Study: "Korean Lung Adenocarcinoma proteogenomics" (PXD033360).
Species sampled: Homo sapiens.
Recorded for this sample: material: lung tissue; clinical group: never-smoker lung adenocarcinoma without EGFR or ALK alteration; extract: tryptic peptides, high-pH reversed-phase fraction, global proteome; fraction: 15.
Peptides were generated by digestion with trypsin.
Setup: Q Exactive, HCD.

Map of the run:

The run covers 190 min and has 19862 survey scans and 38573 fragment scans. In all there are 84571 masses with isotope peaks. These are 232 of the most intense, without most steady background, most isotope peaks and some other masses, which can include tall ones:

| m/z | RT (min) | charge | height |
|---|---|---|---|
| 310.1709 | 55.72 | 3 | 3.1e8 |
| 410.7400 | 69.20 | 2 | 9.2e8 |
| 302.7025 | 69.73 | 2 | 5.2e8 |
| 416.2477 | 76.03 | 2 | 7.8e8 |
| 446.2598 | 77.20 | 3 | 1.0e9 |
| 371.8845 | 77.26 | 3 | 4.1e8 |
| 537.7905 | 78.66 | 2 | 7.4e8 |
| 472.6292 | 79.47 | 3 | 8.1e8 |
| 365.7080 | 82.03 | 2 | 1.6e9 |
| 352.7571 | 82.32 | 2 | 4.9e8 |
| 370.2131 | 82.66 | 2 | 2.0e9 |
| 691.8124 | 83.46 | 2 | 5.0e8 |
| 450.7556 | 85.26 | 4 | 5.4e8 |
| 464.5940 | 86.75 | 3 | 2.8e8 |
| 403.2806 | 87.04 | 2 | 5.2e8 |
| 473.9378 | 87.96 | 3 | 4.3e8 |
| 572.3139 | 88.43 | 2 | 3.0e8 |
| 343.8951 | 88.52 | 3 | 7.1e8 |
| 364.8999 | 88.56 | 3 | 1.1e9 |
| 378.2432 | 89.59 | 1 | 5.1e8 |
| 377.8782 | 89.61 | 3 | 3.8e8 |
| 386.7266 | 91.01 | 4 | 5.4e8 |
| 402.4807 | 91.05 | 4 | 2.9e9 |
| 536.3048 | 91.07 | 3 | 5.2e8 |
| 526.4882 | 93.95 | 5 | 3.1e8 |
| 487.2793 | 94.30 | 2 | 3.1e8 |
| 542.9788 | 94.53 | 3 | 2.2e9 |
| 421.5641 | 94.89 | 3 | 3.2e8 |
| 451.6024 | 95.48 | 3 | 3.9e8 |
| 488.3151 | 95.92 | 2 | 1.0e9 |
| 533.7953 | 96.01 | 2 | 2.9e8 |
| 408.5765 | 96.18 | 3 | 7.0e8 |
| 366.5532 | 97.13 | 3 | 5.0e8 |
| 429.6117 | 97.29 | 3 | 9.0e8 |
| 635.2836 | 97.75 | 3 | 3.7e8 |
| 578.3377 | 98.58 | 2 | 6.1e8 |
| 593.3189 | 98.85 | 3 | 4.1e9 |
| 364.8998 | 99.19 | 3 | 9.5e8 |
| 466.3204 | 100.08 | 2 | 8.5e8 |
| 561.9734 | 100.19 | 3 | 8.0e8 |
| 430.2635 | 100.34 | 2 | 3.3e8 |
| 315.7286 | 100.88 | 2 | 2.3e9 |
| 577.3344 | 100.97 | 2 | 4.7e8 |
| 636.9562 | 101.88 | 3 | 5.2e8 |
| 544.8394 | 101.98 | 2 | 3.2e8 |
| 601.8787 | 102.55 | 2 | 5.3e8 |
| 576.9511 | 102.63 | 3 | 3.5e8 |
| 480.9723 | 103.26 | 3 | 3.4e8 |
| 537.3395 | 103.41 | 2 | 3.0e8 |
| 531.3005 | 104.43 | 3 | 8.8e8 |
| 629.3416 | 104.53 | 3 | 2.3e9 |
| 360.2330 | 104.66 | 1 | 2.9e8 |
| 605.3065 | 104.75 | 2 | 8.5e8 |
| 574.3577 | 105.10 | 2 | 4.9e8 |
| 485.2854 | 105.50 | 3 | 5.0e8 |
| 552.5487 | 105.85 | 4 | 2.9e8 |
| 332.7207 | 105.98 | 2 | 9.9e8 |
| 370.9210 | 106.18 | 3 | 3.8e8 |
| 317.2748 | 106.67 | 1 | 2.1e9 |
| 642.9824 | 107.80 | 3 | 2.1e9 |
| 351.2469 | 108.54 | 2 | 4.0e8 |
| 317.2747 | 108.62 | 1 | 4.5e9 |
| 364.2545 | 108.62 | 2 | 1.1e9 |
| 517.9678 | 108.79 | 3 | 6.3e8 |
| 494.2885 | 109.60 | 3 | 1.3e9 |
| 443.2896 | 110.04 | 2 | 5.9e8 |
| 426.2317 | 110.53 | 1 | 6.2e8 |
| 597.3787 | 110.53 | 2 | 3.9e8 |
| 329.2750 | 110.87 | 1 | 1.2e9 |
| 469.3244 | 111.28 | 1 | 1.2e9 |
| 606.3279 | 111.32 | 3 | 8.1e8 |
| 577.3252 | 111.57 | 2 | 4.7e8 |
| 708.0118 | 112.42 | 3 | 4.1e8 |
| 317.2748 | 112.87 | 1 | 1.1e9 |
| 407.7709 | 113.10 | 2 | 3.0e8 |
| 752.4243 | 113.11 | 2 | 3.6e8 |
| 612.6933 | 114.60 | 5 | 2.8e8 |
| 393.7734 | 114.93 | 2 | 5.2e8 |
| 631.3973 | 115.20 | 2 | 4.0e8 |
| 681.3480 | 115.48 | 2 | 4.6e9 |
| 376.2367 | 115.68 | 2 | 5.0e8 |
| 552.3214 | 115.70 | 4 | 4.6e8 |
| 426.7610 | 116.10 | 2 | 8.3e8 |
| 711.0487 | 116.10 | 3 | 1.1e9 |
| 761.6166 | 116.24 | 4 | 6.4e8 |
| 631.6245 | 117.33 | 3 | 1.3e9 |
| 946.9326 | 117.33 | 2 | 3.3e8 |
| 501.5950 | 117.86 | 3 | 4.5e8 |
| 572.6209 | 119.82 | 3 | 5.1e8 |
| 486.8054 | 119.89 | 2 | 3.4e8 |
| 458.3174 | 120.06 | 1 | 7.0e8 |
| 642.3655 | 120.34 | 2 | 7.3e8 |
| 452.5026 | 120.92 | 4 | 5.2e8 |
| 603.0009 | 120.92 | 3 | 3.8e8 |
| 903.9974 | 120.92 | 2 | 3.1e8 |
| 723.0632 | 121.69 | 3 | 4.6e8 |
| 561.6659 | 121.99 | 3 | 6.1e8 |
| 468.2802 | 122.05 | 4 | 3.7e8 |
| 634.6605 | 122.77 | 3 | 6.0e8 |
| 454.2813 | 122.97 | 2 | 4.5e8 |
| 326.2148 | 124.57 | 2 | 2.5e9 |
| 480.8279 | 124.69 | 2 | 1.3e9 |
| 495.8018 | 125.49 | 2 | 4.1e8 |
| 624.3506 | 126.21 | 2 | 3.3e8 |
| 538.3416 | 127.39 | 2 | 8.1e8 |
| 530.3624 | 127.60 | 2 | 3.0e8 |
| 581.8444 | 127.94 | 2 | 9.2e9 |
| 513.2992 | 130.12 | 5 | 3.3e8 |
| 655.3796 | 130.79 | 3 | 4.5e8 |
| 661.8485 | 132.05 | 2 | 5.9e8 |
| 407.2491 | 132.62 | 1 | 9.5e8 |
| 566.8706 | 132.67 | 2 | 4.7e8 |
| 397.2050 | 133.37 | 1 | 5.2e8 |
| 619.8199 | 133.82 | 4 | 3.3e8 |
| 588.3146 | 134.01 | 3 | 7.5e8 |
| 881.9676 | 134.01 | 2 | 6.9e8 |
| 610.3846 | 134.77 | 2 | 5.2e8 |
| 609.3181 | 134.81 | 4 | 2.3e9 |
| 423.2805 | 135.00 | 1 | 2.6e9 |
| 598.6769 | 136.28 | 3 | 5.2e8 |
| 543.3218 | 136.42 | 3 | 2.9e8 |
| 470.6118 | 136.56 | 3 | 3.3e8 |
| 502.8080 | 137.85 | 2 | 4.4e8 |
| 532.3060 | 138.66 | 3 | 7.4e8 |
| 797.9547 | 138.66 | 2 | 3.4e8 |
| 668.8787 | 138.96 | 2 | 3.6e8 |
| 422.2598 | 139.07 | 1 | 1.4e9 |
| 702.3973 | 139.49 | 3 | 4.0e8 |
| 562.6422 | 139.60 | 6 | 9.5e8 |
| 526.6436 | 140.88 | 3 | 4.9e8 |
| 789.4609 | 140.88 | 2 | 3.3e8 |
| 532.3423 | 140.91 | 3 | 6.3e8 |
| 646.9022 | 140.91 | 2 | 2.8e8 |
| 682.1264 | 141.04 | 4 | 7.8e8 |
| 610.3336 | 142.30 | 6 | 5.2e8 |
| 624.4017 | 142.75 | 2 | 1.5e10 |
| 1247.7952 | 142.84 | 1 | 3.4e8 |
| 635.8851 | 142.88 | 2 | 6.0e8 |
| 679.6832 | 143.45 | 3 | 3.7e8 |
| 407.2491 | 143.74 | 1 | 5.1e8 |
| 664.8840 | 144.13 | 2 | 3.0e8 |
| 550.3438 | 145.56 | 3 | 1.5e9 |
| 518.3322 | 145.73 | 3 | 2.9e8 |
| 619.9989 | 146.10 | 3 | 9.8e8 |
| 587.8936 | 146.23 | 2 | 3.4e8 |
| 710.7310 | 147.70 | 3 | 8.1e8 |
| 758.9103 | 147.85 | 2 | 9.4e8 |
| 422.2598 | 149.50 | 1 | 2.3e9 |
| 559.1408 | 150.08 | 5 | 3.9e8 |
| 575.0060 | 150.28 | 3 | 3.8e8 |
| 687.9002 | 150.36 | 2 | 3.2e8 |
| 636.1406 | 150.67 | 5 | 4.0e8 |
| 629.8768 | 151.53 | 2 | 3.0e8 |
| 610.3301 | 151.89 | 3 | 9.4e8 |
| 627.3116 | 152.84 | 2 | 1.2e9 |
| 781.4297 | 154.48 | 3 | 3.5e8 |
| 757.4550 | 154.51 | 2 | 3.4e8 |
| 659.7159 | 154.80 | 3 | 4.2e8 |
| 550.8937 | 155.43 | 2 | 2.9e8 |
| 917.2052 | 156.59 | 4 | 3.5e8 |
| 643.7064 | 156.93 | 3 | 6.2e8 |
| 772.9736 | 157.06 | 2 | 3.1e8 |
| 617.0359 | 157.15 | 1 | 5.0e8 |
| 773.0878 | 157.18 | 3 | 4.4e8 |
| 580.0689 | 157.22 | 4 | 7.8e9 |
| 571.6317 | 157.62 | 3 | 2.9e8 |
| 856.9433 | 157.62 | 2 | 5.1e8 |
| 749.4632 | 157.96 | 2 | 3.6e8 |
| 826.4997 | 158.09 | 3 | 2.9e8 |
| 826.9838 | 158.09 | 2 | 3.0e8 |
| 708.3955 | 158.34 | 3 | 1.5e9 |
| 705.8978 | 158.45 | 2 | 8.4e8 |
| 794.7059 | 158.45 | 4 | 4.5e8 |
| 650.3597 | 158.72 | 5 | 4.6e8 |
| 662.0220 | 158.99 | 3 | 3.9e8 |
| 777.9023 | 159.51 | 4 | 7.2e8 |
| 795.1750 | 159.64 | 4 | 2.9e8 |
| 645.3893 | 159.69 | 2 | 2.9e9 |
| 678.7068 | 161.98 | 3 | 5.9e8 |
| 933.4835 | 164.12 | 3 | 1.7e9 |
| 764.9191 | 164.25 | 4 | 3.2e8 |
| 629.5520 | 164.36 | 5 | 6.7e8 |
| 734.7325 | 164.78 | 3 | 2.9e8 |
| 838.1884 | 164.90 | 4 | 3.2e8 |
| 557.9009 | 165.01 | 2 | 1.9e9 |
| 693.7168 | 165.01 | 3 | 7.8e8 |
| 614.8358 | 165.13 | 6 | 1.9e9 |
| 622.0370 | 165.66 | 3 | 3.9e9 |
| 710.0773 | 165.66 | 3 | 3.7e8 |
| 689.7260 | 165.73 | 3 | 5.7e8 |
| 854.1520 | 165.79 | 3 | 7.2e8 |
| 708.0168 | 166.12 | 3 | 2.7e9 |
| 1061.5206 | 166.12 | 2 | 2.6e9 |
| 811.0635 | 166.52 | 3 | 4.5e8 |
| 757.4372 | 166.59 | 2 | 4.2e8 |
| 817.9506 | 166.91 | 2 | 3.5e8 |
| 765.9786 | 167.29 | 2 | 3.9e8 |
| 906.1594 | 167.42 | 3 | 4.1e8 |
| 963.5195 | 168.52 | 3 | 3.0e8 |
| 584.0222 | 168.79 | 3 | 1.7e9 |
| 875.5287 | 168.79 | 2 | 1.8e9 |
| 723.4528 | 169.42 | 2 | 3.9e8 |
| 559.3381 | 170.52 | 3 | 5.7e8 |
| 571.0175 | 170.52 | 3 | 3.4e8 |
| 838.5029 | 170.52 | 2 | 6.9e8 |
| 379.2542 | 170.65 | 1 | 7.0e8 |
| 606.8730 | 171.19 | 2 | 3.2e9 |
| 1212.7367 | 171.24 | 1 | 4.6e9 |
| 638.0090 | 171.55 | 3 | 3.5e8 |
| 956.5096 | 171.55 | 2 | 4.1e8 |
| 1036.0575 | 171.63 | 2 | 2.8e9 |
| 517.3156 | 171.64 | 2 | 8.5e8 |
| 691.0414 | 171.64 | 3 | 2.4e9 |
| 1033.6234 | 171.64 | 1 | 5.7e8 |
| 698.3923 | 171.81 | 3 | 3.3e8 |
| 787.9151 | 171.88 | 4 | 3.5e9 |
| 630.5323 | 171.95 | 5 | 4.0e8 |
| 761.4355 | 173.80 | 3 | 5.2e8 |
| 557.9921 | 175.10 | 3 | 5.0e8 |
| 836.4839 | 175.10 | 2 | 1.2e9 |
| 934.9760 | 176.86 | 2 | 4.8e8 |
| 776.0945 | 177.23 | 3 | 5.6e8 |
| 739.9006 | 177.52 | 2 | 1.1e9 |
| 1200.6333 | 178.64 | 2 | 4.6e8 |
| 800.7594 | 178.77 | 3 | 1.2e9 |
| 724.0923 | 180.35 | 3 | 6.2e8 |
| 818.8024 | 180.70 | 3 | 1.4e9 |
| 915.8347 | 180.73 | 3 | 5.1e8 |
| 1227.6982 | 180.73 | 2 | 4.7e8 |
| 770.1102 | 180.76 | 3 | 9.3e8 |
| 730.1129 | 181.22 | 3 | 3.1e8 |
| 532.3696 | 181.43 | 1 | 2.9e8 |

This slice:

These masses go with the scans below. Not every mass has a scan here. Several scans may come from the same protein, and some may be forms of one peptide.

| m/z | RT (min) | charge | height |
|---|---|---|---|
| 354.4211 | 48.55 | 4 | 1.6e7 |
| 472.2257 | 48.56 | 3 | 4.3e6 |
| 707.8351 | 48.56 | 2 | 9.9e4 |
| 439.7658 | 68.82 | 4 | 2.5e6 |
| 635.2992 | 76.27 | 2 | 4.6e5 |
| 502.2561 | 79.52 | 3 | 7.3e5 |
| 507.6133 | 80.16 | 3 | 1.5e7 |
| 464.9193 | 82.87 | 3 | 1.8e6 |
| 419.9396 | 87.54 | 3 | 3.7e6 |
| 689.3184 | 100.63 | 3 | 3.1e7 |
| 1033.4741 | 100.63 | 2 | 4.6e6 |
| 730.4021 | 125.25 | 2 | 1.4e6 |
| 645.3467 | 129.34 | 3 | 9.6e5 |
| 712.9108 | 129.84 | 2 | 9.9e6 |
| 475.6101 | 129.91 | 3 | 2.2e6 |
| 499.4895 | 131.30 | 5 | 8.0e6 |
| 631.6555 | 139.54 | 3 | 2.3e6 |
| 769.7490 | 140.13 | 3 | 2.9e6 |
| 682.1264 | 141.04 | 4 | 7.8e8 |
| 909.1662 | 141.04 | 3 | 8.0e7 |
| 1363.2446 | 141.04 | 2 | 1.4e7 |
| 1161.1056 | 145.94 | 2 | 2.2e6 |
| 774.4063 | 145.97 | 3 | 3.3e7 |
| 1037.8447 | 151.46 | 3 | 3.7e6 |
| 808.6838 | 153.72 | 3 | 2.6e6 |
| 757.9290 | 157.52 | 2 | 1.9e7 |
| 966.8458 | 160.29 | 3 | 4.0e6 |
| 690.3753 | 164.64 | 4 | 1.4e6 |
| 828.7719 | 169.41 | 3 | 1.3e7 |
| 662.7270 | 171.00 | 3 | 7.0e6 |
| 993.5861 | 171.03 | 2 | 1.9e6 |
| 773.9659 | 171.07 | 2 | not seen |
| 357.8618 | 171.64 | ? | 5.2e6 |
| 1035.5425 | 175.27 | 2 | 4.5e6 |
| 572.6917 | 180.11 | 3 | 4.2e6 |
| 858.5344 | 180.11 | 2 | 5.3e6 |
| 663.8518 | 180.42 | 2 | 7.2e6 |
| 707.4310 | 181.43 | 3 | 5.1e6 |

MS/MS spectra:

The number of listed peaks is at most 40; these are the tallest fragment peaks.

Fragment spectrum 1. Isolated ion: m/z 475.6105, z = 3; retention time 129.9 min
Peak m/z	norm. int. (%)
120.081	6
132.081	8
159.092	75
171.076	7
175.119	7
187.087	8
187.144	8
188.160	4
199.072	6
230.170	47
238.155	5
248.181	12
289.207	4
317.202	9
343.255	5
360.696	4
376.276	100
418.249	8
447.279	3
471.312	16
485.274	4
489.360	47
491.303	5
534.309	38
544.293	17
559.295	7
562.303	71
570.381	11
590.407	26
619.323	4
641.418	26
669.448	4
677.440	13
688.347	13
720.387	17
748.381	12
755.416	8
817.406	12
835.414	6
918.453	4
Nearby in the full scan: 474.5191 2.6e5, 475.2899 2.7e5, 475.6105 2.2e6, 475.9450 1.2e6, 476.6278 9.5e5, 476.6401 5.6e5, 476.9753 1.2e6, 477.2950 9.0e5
Assignment: (tmt)-STGSWSTLK(tmt)
Est. probability: 99%
Marked peaks: imm(W) 159.092; whole tag 230.170; a1 289.207; b1 317.202; y1 376.276; b2 418.249; a3 447.279; y2 489.360; a4 534.309; b4-H2O 544.293; b4 562.303; y3 590.407; y4 677.440; a5 720.387; b5 748.381; b6-H2O 817.406; b6 835.414; b7-H2O 918.453
Probably co-isolated: (tmt)-LQVVPVAANQR (3+), giving y1 175.119; b2 471.312; y5 559.295; b3 570.381; b4 669.448; y7 755.416

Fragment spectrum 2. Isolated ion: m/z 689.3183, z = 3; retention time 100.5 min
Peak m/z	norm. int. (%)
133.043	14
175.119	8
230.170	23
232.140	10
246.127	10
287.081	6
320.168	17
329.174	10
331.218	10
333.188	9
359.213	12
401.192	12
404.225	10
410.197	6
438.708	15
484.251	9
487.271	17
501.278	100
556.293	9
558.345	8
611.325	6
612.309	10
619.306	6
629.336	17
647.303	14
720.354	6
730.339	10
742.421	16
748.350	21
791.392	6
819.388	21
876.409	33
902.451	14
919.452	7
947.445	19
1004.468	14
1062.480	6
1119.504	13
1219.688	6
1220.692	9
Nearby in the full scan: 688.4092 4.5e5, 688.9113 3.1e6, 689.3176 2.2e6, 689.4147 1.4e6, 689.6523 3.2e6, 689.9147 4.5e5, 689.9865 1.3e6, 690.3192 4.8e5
Assignment: (tmt)-EQC(cam)TAGAGC(cam)C(cam)LQPATGR
Est. probability: 99%
Marked peaks: imm(C(cam)) 133.043; y1 175.119; whole tag 230.170; y2 232.140; a1 331.218; y3 333.188; b1 359.213; y4 404.225; y5-NH3 484.251; b2 487.271; y5 501.278; y6-H2O 611.325; y6-NH3 612.309; a3 619.306; y6 629.336; b3 647.303; a4 720.354; b4-H2O 730.339; y7 742.421; b4 748.350; a5 791.392; b5 819.388; b6 876.409; y8 902.451; a7 919.452; b7 947.445; b8 1004.468; y9 1062.480; y10 1119.504

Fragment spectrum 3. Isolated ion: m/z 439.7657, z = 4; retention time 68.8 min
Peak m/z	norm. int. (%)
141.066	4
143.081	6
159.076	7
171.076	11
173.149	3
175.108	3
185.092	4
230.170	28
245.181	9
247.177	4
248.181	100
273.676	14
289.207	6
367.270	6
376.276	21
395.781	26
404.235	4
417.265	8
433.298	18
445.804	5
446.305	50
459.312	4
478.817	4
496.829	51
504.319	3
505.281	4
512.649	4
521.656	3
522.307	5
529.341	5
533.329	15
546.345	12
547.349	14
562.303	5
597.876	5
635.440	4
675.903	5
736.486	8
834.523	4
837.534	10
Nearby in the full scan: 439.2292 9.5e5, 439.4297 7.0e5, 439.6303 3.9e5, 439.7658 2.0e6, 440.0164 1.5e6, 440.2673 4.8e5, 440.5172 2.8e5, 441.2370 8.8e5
Assignment: (tmt)-GTSSTTTTGK(tmt)K(tmt)
Est. probability: 99%
Marked peaks: whole tag 230.170; y2+++ 245.181; y2++ 367.270; y1 376.276; y3++ 395.781; y4++ 446.305; y5++ 496.829; y6++ 547.349; b4 562.303; y7++ 597.876; y9-H2O++ 675.903

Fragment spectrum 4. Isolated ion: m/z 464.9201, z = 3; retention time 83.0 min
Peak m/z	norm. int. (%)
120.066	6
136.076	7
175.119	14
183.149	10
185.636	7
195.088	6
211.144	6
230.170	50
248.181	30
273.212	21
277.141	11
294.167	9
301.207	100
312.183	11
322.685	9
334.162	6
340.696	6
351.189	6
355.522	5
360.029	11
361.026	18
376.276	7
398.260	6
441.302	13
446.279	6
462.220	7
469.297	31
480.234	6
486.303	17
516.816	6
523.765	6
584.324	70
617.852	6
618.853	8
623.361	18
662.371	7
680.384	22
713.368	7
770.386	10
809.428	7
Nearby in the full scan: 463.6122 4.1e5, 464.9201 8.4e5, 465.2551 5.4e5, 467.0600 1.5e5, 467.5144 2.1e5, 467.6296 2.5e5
Assignment: (tmt)-APADEGHRPLT
Est. probability: 99%
Marked peaks: y1 120.066; PL-CO internal 183.149; GH internal 195.088; PL internal 211.144; whole tag 230.170; a1 273.212; HR internal 294.167; b1 301.207; y5++ 312.183; y6++ 340.696; GHR internal 351.189; b2 398.260; a3 441.302; b3 469.297; EGHR internal 480.234; y4 486.303; b8-NH3++ 523.765; b4 584.324; y5 623.361; y6-H2O 662.371; y6 680.384; b5 713.368; b6 770.386; y7 809.428

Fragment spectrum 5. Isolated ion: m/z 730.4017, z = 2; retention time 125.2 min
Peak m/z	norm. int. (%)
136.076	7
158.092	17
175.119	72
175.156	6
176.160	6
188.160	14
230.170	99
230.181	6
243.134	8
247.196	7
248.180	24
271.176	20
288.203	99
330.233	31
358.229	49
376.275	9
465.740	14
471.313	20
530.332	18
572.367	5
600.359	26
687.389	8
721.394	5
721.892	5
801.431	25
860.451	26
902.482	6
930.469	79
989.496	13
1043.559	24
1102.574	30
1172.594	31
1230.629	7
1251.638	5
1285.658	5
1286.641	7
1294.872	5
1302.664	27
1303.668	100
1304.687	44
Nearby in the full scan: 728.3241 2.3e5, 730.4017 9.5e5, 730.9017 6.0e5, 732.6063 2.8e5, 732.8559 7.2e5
Assignment: (tmt)-QLESNEIEIR
Est. probability: 99%
Marked peaks: y1-NH3 158.092; y1 175.119; whole tag 230.170; LE internal 243.134; y2-NH3 271.176; y2 288.203; a1 330.233; b1 358.229; b2 471.313; y4 530.332; a3 572.367; b3 600.359; b4 687.389; precursor-H2O++ 721.394; precursor-NH3++ 721.892; b5 801.431; y7 860.451; a6 902.482; b6 930.469; y8 989.496; b7 1043.559; y9 1102.574; b8 1172.594

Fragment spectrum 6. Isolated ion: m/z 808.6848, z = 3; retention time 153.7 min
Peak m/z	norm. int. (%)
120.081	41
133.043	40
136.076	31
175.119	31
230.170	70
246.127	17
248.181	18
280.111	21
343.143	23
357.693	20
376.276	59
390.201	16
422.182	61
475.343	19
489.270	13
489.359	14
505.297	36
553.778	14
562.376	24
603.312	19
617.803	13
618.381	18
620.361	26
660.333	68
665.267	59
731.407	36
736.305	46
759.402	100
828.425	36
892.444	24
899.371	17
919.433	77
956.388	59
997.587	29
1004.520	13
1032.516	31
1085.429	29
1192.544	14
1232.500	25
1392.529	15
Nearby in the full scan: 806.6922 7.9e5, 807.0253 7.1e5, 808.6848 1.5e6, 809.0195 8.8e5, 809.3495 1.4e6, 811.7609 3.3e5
Assignment: (tmt)-C(cam)VNGVC(cam)IC(cam)FEGYAGADC(cam)SR
Est. probability: 99%
Marked peaks: imm(F) 120.081; imm(C(cam)) 133.043; imm(Y) 136.076; y1 175.119; whole tag 230.170; b1 390.201; y3 422.182; b2 489.270; b3 603.312; b4 660.333; y6 665.267; a5 731.407; y7 736.305; b5 759.402; y8 899.371; b6 919.433; y9 956.388; a7 1004.520; b7 1032.516; y10 1085.429; b8 1192.544; y11 1232.500; y12 1392.529

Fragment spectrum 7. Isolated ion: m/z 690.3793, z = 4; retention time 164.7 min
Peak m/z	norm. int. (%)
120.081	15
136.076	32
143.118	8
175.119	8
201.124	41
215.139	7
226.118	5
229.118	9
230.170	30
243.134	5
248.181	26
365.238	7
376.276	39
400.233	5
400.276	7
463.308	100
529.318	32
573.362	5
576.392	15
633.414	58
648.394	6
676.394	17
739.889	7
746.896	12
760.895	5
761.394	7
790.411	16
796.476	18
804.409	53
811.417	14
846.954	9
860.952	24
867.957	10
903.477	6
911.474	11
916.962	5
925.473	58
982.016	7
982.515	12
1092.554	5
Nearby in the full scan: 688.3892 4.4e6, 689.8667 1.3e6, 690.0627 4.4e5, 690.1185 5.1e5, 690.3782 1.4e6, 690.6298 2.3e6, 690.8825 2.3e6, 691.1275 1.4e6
Assignment: (tmt)-DITGLREATEYEIELYGISK(tmt)
Est. probability: 90%
Marked peaks: imm(Y) 136.076; IS internal 201.124; IT internal 215.139; whole tag 230.170; EI internal 243.134; y1 376.276; y2 463.308; y3 576.392; y4 633.414; b11++ 739.889; y5 796.476; b12++ 804.409; b13++ 860.952; b14-NH3++ 916.962; b14++ 925.473; b15++ 982.016; b15++ isotope 982.515

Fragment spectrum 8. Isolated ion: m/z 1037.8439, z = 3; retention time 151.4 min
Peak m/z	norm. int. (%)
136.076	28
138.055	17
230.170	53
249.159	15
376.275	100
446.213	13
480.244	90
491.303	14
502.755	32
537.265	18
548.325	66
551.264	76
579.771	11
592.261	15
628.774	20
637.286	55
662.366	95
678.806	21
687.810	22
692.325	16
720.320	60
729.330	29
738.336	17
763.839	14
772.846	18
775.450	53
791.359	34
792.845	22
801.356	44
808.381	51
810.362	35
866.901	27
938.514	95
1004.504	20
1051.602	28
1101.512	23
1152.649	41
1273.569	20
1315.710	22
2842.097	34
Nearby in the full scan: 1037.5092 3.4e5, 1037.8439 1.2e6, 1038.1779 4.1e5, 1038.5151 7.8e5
Assignment: (tmt)-DC(cam)SQAM(ox)LNGDTTSGLYTIYLNGDK(tmt)
Est. probability: 90%
Marked peaks: imm(Y) 136.076; whole tag 230.170; y1 376.275; y2 491.303; y3 548.325; b3 592.261; y4 662.366; a4 692.325; b4 720.320; y5 775.450; b5 791.359; y6 938.514; y7 1051.602; y8 1152.649; b10-CH4SO 1273.569; y9 1315.710

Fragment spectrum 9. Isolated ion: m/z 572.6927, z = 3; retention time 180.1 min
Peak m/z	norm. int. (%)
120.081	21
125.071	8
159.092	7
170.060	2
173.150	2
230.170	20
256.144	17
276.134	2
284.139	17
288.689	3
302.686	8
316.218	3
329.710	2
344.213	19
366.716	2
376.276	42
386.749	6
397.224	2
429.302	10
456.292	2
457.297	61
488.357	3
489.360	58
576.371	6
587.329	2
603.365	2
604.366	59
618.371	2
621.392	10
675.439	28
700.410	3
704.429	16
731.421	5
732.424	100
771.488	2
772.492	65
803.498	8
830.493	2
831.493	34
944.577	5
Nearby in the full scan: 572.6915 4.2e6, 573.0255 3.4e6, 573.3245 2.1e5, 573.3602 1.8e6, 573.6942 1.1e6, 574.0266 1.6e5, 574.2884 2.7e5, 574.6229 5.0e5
Assignment: (tmt)-NLFQVLPWLK(tmt)
Est. probability: 99%
Marked peaks: imm(F) 120.081; imm(W) 159.092; whole tag 230.170; PW-CO internal 256.144; FQ internal 276.134; PW internal 284.139; a1 316.218; y3-NH3++ 329.710; b1 344.213; y1 376.276; y4++ 386.749; LPW internal 397.224; a2 429.302; b2 457.297; y2 489.360; a3 576.371; b3 604.366; y3 675.439; a4 704.429; b4 732.424; y4 772.492; a5 803.498; b5 831.493; b6 944.577

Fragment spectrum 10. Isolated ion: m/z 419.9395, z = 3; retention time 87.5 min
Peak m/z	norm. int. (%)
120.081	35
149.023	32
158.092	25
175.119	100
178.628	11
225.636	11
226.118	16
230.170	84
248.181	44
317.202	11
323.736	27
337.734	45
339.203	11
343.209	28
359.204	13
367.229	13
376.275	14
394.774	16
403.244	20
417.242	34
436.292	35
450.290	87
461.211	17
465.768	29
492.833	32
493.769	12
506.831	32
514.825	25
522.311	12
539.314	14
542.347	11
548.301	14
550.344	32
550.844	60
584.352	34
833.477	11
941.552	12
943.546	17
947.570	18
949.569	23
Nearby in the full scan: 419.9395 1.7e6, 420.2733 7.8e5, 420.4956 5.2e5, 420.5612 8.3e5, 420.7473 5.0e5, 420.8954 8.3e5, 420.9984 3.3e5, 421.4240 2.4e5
Assignment: (tmt)-SK(tmt)PQLAR
Est. probability: 98%
Marked peaks: y1-NH3 158.092; y1 175.119; whole tag 230.170; b1 317.202; b2++ 337.734; PQL internal 339.203; b4++ 450.290; b5++ 506.831; b6++ 542.347; y5 584.352

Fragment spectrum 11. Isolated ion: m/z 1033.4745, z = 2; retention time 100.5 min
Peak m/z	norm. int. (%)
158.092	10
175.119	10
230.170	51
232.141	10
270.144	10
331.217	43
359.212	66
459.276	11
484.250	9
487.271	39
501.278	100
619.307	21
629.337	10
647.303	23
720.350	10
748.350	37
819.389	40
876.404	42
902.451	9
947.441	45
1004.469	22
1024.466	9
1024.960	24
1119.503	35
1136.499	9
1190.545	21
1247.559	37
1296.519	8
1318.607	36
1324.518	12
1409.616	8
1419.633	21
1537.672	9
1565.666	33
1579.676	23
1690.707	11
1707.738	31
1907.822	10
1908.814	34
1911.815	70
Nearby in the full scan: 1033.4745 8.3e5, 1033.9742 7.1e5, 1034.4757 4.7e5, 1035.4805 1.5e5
The same neutral mass as scan 2, in a different charge state and at about the same time. The peaks in common include that scan's b7, b8, y1, y2, y5, y6, y8 and y10.
Assignment: (tmt)-EQC(cam)TAGAGC(cam)C(cam)LQPATGR
Est. probability: 99%
Marked peaks: y1-NH3 158.092; y1 175.119; whole tag 230.170; y2 232.141; PAT internal 270.144; a1 331.217; b1 359.212; a2 459.276; y5-NH3 484.250; b2 487.271; y5 501.278; a3 619.307; y6 629.337; b3 647.303; a4 720.350; b4 748.350; b5 819.389; b6 876.404; y8 902.451; b7 947.441; b8 1004.469; precursor-H2O++ 1024.466; precursor-NH3++ 1024.960; y10 1119.503; y11 1190.545; y12 1247.559; y13 1318.607; b10 1324.518; y14 1419.633; a12 1537.672; b12 1565.666; y15 1579.676; y16-NH3 1690.707; y16 1707.738

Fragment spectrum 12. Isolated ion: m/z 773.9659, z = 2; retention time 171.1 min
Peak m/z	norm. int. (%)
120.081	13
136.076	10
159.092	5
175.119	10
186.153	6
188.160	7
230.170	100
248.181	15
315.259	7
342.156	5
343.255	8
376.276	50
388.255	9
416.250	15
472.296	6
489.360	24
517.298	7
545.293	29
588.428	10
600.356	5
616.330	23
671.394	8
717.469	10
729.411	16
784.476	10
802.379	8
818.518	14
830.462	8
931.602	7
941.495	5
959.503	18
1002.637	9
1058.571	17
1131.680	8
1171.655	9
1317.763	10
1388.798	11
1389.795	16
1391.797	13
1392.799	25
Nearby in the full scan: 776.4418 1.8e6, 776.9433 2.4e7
Assignment: (tmt)-WEALTEVLK(tmt)
Est. probability: 99%
Marked peaks: imm(W) 159.092; whole tag 230.170; y1 376.276; a1 388.255; b1 416.250; y2 489.360; a2 517.298; b2 545.293; y3 588.428; b3 616.330; y4 717.469; b4 729.411; y5 818.518; b5 830.462; y6 931.602; b6-H2O 941.495; b6 959.503; y7 1002.637; b7 1058.571; y8 1131.680; b8 1171.655

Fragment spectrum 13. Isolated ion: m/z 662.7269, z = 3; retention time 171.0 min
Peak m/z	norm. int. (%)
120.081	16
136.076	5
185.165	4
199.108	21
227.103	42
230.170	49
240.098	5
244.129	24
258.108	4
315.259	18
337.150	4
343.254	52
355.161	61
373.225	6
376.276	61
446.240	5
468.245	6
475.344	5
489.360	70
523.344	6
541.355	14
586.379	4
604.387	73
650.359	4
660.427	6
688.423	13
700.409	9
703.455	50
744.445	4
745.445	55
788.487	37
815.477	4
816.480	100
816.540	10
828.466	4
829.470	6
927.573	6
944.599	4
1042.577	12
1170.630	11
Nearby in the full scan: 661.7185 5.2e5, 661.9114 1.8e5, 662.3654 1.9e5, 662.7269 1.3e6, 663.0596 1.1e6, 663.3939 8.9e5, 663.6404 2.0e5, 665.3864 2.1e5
Assignment: (tmt)-LPTFGAPEQLVDLK(tmt)
Est. probability: 99%
Marked peaks: imm(F) 120.081; PT internal 199.108; PE internal 227.103; whole tag 230.170; EQ-H2O internal 240.098; EQ internal 258.108; a1 315.259; PEQ-H2O internal 337.150; b1 343.254; PEQ internal 355.161; y1 376.276; PEQL internal 468.245; y2 489.360; b3-H2O 523.344; b3 541.355; y3-H2O 586.379; y3 604.387; a4 660.427; b4 688.423; y4 703.455; b5 745.445; a6 788.487; b6 816.480; y5 816.540; y6-NH3 927.573; y6 944.599; b8 1042.577; b9 1170.630

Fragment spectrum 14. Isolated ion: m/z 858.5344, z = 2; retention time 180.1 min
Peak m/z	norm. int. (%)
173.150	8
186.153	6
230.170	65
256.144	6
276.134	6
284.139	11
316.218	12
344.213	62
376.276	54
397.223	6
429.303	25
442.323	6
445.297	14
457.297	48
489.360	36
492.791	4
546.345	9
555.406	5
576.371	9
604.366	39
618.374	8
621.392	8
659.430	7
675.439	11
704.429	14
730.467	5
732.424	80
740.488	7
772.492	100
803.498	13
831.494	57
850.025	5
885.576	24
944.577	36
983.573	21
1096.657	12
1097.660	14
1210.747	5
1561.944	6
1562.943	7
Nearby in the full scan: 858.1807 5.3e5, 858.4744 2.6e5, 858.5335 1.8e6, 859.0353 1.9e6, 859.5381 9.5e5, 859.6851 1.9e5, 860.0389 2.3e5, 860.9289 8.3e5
The same neutral mass as scan 9, in a different charge state and at about the same time. Recurring here: that scan's b3, b4, b5, b6, y1, y2, y3 and y4.
Assignment: (tmt)-NLFQVLPWLK(tmt)
Est. probability: 99%
Marked peaks: whole tag 230.170; PW-CO internal 256.144; FQ internal 276.134; PW internal 284.139; a1 316.218; b1 344.213; y1 376.276; LPW internal 397.223; a2 429.303; b2 457.297; y2 489.360; a3 576.371; b3 604.366; y3 675.439; a4 704.429; b4 732.424; y4 772.492; a5 803.498; b5 831.494; precursor-NH3++ 850.025; y5 885.576; b6 944.577

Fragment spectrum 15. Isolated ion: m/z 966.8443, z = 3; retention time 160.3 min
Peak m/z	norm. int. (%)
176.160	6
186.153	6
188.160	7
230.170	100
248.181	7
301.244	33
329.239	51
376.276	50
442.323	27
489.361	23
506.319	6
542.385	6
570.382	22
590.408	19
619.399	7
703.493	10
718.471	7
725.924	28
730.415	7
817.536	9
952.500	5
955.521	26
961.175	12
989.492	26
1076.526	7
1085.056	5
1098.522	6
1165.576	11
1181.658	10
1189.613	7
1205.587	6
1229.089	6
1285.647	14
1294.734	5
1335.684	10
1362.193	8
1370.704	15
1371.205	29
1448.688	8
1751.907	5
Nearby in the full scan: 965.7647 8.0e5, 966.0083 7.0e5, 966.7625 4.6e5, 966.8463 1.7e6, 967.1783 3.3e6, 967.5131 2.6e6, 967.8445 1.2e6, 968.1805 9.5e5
Assignment: (tmt)-VLQC(cam)GSDSLSGDRLGC(cam)FNLTIK(tmt)
Est. probability: 99%
Marked peaks: whole tag 230.170; a1 301.244; b1 329.239; y1 376.276; b2 442.323; y2 489.361; a3 542.385; b3 570.382; y3 590.408; y4 703.493; y10++ 725.924; b4 730.415; y5 817.536; y15++ 955.521; precursor-NH3+++ 961.175; b7 989.492; b8 1076.526; y18++ 1085.056; b18++ 1098.522; y8 1181.658; b9 1189.613; b20++ 1205.587; y21++ 1285.647; y9 1294.734; b12 1448.688

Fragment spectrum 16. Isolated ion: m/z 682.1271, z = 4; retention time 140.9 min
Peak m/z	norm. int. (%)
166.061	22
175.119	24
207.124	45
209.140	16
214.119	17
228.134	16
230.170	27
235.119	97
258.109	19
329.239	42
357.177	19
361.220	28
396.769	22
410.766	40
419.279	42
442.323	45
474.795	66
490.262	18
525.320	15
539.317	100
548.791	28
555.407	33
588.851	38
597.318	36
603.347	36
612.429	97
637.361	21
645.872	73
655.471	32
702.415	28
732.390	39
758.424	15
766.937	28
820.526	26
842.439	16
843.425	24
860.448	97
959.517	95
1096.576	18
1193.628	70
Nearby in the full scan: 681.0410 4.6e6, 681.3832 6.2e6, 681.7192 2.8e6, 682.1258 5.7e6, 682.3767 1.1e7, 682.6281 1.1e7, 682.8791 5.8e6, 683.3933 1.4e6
Assignment: (tmt)-VILGAHQEVNLEPHVQEIEVSR
Est. probability: 99%
Marked peaks: y1 175.119; PH-CO internal 207.124; VN internal 214.119; NL internal 228.134; whole tag 230.170; PH internal 235.119; QE internal 258.109; b1 329.239; QEV internal 357.177; y3 361.220; b6++ 410.766; b2 442.323; b7++ 474.795; y4 490.262; b8++ 539.317; y9++ 548.791; b3 555.407; b9++ 588.851; y10++ 597.318; y5 603.347; b4 612.429; b10-NH3++ 637.361; b10++ 645.872; b11++ 702.415; y6 732.390; b12-NH3++ 758.424; b12++ 766.937; b6 820.526; y7-H2O 842.439; y7-NH3 843.425; y7 860.448; y8 959.517; y9 1096.576; y10 1193.628

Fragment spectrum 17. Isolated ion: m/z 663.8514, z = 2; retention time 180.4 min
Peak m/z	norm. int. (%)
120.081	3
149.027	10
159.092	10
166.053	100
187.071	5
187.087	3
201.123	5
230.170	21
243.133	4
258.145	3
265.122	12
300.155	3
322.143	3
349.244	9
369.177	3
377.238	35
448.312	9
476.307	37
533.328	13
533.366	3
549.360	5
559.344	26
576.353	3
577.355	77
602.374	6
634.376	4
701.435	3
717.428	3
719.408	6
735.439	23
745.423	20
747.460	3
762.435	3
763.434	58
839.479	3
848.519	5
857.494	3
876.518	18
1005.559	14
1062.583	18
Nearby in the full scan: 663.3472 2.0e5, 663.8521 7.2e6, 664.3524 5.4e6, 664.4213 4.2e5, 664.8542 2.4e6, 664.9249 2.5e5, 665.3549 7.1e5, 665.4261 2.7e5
Assignment: (tmt)-FVTWIEGVM(ox)
Est. probability: 99%
Marked peaks: imm(F) 120.081; imm(W) 159.092; y1 166.053; EG internal 187.071; y2-CH4SO 201.123; whole tag 230.170; IE internal 243.133; y3-CH4SO 258.145; y2 265.122; IEG internal 300.155; y3 322.143; a1 349.244; b1 377.238; a2 448.312; b2 476.307; a3 549.360; b3-H2O 559.344; b3 577.355; a4 735.439; b4-H2O 745.423; b4 763.434; a5 848.519; b5 876.518; b6 1005.559; b7 1062.583

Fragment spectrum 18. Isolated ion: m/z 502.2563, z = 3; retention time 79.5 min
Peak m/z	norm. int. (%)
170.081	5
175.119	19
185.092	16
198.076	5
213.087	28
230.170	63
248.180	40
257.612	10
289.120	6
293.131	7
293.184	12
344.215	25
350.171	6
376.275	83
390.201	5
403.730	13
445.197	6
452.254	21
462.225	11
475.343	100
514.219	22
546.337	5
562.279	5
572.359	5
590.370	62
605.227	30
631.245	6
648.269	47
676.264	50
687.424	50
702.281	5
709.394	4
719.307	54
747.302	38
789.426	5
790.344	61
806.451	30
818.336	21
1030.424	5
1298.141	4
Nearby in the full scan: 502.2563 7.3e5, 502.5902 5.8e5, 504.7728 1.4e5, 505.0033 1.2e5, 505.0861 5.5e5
Assignment: RAC(cam)GC(cam)AAAPDVK(tmt)
Est. probability: 99%
Marked peaks: PD-CO internal 185.092; PD internal 213.087; whole tag 230.170; y4++ 344.215; y1 376.275; b4 445.197; y2 475.343; y3-H2O 572.359; y3 590.370; b5 605.227; a6 648.269; b6 676.264; y4 687.424; a7 719.307; b7 747.302; a8 790.344; b8 818.336; b10 1030.424

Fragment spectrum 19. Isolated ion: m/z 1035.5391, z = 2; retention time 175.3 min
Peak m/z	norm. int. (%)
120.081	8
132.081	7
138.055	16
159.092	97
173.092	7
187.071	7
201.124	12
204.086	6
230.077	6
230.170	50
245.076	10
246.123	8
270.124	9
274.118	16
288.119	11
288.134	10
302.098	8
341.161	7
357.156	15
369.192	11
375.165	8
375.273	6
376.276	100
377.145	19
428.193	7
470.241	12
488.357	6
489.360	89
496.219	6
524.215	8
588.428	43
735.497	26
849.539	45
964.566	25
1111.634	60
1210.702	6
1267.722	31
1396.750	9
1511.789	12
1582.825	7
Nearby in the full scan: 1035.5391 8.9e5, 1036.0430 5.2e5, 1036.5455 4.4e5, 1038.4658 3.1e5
Assignment: LSWTADEGVFDNFVLK(tmt)
Est. probability: 99%
Marked peaks: imm(F) 120.081; imm(W) 159.092; TA internal 173.092; AD internal 187.071; b2 201.124; DN internal 230.077; whole tag 230.170; DE internal 245.076; SW-CO internal 246.123; WT-H2O internal 270.124; SW internal 274.118; TAD internal 288.119; WT internal 288.134; DEG internal 302.098; SWT-H2O internal 357.156; b3-H2O 369.192; SWT internal 375.165; y1 376.276; FDN internal 377.145; b4-H2O 470.241; y2 489.360; FDNF internal 524.215; y3 588.428; y4 735.497; y5 849.539; y6 964.566; y7 1111.634; y8 1210.702; y9 1267.722; y11 1511.789; y12 1582.825

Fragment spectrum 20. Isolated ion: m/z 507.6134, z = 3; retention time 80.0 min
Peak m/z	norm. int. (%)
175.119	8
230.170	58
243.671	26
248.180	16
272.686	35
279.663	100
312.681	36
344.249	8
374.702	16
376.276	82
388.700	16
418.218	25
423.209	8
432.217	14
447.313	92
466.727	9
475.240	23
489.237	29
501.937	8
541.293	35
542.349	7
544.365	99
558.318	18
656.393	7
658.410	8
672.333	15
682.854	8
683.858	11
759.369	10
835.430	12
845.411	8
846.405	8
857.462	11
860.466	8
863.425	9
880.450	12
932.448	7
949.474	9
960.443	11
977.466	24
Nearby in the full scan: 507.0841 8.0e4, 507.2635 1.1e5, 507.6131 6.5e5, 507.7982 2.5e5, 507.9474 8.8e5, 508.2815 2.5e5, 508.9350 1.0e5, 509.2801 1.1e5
Assignment: (tmt)-RGDMSSNPAK(tmt)
Est. probability: 99%
Marked peaks: whole tag 230.170; y3++ 272.686; b3++ 279.663; y1 376.276; b5++ 388.700; b6-H2O++ 423.209; b6++ 432.217; y2 447.313; b7++ 489.237; precursor-NH3+++ 501.937; b3-NH3 541.293; y3 544.365; b3 558.318; y4 658.410; b4-NH3 672.333; b5-NH3 759.369; a6 835.430; b6-H2O 845.411; b6-NH3 846.405; b6 863.425; a7 949.474; b7-NH3 960.443; b7 977.466

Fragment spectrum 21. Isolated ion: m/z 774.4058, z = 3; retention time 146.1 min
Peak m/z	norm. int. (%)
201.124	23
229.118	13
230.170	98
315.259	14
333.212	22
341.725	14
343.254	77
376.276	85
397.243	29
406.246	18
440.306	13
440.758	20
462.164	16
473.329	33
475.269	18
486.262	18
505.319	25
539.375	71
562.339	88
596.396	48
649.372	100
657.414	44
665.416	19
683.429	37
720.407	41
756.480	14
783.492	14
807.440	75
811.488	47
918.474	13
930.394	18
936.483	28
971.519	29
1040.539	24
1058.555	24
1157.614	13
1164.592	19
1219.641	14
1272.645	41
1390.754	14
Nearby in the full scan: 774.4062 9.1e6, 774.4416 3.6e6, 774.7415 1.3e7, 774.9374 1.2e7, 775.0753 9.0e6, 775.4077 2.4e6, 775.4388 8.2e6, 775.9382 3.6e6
Assignment: (tmt)-LPVGSQC(cam)SVDLESASGEK(tmt)
Est. probability: 99%
Marked peaks: DL-CO internal 201.124; DL internal 229.118; whole tag 230.170; a1 315.259; b1 343.254; y1 376.276; b2 440.306; C(cam)SVD internal 462.164; y2 505.319; b3 539.375; y3 562.339; b4 596.396; y4 649.372; b5-H2O 665.416; b5 683.429; y5 720.407; a6 783.492; y6 807.440; b6 811.488; y7-H2O 918.474; y7 936.483; b7 971.519; b8-H2O 1040.539; b8 1058.555; b9 1157.614; y9 1164.592; b10 1272.645

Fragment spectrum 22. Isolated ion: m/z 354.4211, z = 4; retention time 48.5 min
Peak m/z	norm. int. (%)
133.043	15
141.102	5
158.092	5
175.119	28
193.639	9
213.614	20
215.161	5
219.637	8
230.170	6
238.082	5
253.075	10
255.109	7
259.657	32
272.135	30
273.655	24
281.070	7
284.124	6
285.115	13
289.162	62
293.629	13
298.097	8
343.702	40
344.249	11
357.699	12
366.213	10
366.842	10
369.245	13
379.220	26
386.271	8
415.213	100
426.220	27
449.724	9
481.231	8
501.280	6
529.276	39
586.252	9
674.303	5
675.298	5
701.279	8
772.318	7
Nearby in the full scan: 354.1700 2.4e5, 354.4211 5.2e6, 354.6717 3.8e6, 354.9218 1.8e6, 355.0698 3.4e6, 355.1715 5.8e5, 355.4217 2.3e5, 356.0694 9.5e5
Assignment: (tmt)-RC(cam)PADC(cam)HNR
Est. probability: 99%
Marked peaks: imm(C(cam)) 133.043; y1-NH3 158.092; y1 175.119; b1++ 193.639; y3++ 213.614; whole tag 230.170; y2-NH3 272.135; b2++ 273.655; PAD internal 284.124; y4-NH3++ 285.115; y2 289.162; y4++ 293.629; C(cam)H internal 298.097; b4++ 357.699; b1 386.271; b5++ 415.213; y3 426.220; b2-NH3 529.276; y4 586.252; y5 701.279; y6 772.318

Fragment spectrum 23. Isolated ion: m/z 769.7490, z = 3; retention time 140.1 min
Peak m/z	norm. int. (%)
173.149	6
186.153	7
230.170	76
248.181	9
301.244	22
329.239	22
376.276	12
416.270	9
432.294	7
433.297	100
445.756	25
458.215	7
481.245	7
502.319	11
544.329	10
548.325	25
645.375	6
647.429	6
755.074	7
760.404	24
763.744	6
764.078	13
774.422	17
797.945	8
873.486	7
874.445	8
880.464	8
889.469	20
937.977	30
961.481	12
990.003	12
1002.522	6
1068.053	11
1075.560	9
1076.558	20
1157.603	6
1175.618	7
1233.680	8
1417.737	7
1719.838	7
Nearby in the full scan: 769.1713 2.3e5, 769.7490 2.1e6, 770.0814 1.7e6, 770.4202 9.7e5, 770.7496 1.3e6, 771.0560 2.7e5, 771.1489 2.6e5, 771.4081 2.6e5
Assignment: (tmt)-VSQTDNSITLEWRN(deam)GK(tmt)
Est. probability: 99%
Marked peaks: whole tag 230.170; a1 301.244; b1 329.239; y1 376.276; b2 416.270; y2 433.297; y5++ 445.756; WRN(deam) internal 458.215; b3 544.329; y3 548.325; b4 645.375; b5 760.404; precursor-H2O+++ 763.744; precursor-NH3+++ 764.078; y11++ 774.422; y5-NH3 873.486; b6 874.445; b13++ 880.464; b14++ 937.977; b7 961.481; y15++ 990.003; y6-NH3 1002.522; b9-H2O 1157.603; b9 1175.618; y8 1233.680; b11 1417.737

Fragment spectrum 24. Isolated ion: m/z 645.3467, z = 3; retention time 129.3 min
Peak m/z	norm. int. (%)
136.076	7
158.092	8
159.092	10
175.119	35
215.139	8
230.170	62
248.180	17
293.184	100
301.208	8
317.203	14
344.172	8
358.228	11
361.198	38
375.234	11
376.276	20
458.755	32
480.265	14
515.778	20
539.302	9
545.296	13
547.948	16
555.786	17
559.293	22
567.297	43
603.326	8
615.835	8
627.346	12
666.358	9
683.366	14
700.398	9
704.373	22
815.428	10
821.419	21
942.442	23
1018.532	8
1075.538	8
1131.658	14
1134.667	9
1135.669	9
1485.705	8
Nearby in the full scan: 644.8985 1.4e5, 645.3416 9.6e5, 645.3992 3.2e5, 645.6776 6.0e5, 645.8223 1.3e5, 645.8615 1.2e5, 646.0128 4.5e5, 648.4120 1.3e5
Assignment: (tmt)-RVSQTDNSITLEWR
Est. probability: 99%
Marked peaks: y1-NH3 158.092; imm(W) 159.092; y1 175.119; whole tag 230.170; y2-NH3 344.172; y2 361.198; b6++ 458.755; b7++ 515.778; b8++ 559.293; y4 603.326; b9++ 615.835; b10++ 666.358; y5 704.373; y8 1018.532

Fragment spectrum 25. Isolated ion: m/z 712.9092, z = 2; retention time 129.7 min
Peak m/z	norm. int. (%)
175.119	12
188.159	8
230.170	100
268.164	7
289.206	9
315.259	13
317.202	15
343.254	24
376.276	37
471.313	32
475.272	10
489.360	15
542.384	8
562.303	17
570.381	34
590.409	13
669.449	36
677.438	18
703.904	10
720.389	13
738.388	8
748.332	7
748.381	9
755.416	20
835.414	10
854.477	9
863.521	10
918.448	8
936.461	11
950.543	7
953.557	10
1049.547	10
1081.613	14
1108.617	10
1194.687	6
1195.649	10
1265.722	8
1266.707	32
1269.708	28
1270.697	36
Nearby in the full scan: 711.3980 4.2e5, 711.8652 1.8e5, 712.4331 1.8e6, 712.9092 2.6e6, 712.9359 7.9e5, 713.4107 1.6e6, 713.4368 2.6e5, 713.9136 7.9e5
The same neutral mass as scan 1, at another charge and at about the same time. The peaks in common include scan 1's b1, b4, b5, b6, y1, y2, y3 and y4.
Assignment: (tmt)-STGSWSTLK(tmt)
Est. probability: 99%
Marked peaks: whole tag 230.170; a1 289.206; b1 317.202; y1 376.276; b3 475.272; y2 489.360; b4 562.303; y3 590.409; y4 677.438; precursor-H2O++ 703.904; a5 720.389; b5 748.381; b6 835.414; y5 863.521; b7-H2O 918.448; b7 936.461; y6 950.543; b8 1049.547; y8 1108.617

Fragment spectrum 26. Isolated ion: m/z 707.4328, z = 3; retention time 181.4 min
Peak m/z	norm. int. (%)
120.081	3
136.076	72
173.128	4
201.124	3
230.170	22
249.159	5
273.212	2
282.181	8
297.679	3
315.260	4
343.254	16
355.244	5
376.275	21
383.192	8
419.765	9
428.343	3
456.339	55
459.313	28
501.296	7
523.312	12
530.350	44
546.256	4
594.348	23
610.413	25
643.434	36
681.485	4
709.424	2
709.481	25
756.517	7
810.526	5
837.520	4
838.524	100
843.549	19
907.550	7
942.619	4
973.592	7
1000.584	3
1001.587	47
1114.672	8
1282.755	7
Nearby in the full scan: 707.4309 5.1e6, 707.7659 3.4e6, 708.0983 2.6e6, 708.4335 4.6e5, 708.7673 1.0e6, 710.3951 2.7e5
Assignment: (tmt)-LIPGVEYLVSIIAM(ox)K(tmt)
Est. probability: 99%
Marked peaks: imm(Y) 136.076; SI-CO internal 173.128; SI internal 201.124; whole tag 230.170; y3++ 297.679; a1 315.260; b1 343.254; y1 376.275; PGVE internal 383.192; a2 428.343; b2 456.339; y2-CH4SO 459.313; y2 523.312; y3-CH4SO 530.350; PGVEY internal 546.256; y3 594.348; b4 610.413; y4-CH4SO 643.434; a5 681.485; b5 709.481; y5-CH4SO 756.517; a6 810.526; b6 838.524; y6-CH4SO 843.549; y6 907.550; y7-CH4SO 942.619; a7 973.592; b7 1001.587; b8 1114.672; y9 1282.755

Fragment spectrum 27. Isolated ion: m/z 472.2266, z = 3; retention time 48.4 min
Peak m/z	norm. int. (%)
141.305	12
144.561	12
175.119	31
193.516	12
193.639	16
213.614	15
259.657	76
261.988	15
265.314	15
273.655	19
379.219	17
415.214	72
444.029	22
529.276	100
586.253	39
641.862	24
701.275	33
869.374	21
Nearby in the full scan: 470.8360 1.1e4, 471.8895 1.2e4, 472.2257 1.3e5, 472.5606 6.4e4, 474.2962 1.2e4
The same neutral mass as scan 22, at another charge and at about the same time. The peaks in common include scan 22's b1++, b2++, b5++, y1, y3++, y4 and y5.
Assignment: (tmt)-RC(cam)PADC(cam)HNR
Est. probability: 99%
Marked peaks: y1 175.119; b1++ 193.639; y3++ 213.614; b2++ 273.655; b5++ 415.214; b2-NH3 529.276; y4 586.253; y5 701.275; y7 869.374

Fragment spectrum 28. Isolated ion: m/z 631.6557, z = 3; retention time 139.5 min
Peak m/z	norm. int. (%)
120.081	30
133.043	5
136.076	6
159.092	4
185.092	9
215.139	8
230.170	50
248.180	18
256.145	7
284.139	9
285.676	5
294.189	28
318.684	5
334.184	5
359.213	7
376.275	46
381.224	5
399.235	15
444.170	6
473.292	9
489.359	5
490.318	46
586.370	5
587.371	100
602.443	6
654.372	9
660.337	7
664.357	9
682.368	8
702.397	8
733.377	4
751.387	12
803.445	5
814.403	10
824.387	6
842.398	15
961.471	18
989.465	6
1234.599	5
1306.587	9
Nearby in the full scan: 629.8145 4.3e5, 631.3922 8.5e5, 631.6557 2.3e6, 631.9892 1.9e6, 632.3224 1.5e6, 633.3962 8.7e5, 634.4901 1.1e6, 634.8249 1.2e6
Assignment: ELRPWC(cam)FTTDPNK(tmt)
Est. probability: 99%
Marked peaks: imm(F) 120.081; imm(C(cam)) 133.043; imm(W) 159.092; a2 215.139; whole tag 230.170; PW-CO internal 256.145; PW internal 284.139; y3-NH3++ 285.676; y3++ 294.189; y1 376.275; b3-H2O 381.224; b3 399.235; PWC(cam) internal 444.170; y2-NH3 473.292; y2 490.318; y3 587.371; a5 654.372; b5-H2O 664.357; b5 682.368; y4 702.397; y5 803.445; a6 814.403; b6-H2O 824.387; b6 842.398; a7 961.471; b7 989.465; b10 1306.587

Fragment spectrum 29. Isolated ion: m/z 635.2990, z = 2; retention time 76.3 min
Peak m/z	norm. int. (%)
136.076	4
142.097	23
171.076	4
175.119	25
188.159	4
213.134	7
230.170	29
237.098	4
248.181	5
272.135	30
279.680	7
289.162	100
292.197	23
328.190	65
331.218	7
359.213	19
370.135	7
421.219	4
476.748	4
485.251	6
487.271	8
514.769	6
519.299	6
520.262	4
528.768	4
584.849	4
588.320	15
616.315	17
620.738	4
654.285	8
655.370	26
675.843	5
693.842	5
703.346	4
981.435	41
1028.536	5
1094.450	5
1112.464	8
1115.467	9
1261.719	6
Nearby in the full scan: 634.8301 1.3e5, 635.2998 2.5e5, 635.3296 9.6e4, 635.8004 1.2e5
Assignment: (tmt)-EQESYDNR
Est. probability: 98%
Marked peaks: imm(Y) 136.076; y1 175.119; whole tag 230.170; y2-NH3 272.135; y2 289.162; a1 331.218; b1 359.213; b2 487.271; a3 588.320; b3 616.315; y5 654.285; b4 703.346; b6 981.435

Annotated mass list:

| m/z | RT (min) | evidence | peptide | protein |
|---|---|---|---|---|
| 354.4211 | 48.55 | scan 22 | (tmt)-RC(cam)PADC(cam)HNR | TNC |
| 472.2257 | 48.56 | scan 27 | (tmt)-RC(cam)PADC(cam)HNR | TNC |
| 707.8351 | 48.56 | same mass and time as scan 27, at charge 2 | (tmt)-RC(cam)PADC(cam)HNR | TNC |
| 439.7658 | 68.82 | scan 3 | (tmt)-GTSSTTTTGK(tmt)K(tmt) | PLG |
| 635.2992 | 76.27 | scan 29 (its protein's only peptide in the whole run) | (tmt)-EQESYDNR | CIR1 (rests on one peptide) |
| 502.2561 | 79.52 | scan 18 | RAC(cam)GC(cam)AAAPDVK(tmt) | TNC |
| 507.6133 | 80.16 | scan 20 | (tmt)-RGDMSSNPAK(tmt) | TNC |
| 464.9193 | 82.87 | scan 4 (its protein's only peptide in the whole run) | (tmt)-APADEGHRPLT | SMIM13 (rests on one peptide) |
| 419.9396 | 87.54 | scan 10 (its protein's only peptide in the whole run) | (tmt)-SK(tmt)PQLAR | MBD3 (or a close relative) (rests on one peptide) |
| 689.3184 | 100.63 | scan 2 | (tmt)-EQC(cam)TAGAGC(cam)C(cam)LQPATGR | TNC |
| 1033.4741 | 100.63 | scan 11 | (tmt)-EQC(cam)TAGAGC(cam)C(cam)LQPATGR | TNC |
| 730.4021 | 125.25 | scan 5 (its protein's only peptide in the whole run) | (tmt)-QLESNEIEIR | RASSF8 (rests on one peptide) |
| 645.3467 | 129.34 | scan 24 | (tmt)-RVSQTDNSITLEWR | TNC |
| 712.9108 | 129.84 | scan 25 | (tmt)-STGSWSTLK(tmt) | CFB |
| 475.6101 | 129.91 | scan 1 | (tmt)-STGSWSTLK(tmt) | CFB |
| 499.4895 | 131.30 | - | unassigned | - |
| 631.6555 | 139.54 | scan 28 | ELRPWC(cam)FTTDPNK(tmt) | PLG |
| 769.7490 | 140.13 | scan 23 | (tmt)-VSQTDNSITLEWRN(deam)GK(tmt) | TNC |
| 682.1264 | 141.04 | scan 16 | (tmt)-VILGAHQEVNLEPHVQEIEVSR | PLG |
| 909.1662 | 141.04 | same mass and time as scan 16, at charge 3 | (tmt)-VILGAHQEVNLEPHVQEIEVSR | PLG |
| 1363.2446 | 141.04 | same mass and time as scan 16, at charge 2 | (tmt)-VILGAHQEVNLEPHVQEIEVSR | PLG |
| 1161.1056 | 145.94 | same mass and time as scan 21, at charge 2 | (tmt)-LPVGSQC(cam)SVDLESASGEK(tmt) | TNC |
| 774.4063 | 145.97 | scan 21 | (tmt)-LPVGSQC(cam)SVDLESASGEK(tmt) | TNC |
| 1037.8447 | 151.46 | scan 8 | (tmt)-DC(cam)SQAM(ox)LNGDTTSGLYTIYLNGDK(tmt) | TNC |
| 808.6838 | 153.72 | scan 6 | (tmt)-C(cam)VNGVC(cam)IC(cam)FEGYAGADC(cam)SR | TNC |
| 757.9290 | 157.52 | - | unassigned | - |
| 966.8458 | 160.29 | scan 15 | (tmt)-VLQC(cam)GSDSLSGDRLGC(cam)FNLTIK(tmt) | HDAC1 |
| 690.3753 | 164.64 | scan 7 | (tmt)-DITGLREATEYEIELYGISK(tmt) | TNC |
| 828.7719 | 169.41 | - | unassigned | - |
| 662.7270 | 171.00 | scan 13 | (tmt)-LPTFGAPEQLVDLK(tmt) | TRIM25 |
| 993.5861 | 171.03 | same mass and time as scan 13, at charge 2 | (tmt)-LPTFGAPEQLVDLK(tmt) | TRIM25 |
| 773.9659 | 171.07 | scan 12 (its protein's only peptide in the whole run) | (tmt)-WEALTEVLK(tmt) | ERCC4 (rests on one peptide) |
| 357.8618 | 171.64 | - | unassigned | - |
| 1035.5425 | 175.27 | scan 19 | LSWTADEGVFDNFVLK(tmt) | TNC |
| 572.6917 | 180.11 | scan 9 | (tmt)-NLFQVLPWLK(tmt) | CFB |
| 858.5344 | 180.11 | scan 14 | (tmt)-NLFQVLPWLK(tmt) | CFB |
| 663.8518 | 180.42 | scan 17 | (tmt)-FVTWIEGVM(ox) | PLG |
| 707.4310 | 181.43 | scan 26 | (tmt)-LIPGVEYLVSIIAM(ox)K(tmt) | TNC |

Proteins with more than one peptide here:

- Scans 1, 9, 14 and 25: 2 peptides of Complement factor B (CFB, P00751). These scans cover residues 78-86 and 744-753 of its 764 residues.
- Scans 2, 6, 7, 8, 11, 18, 19, 20, 21, 22, 23, 24, 26 and 27: 12 peptides of Tenascin (TNC, P24821). These scans cover residues 58-75, 109-120, 138-154, 231-249, 376-384, 877-886, 901-917, 1638-1653, 1676-1695, 1769-1783 and 1983-2006 of its 2201 residues.
- Scans 3, 16, 17 and 28: 4 peptides of Plasminogen (PLG, P00747). These scans cover residues 240-252, 387-397, 635-656 and 799-807 of its 810 residues.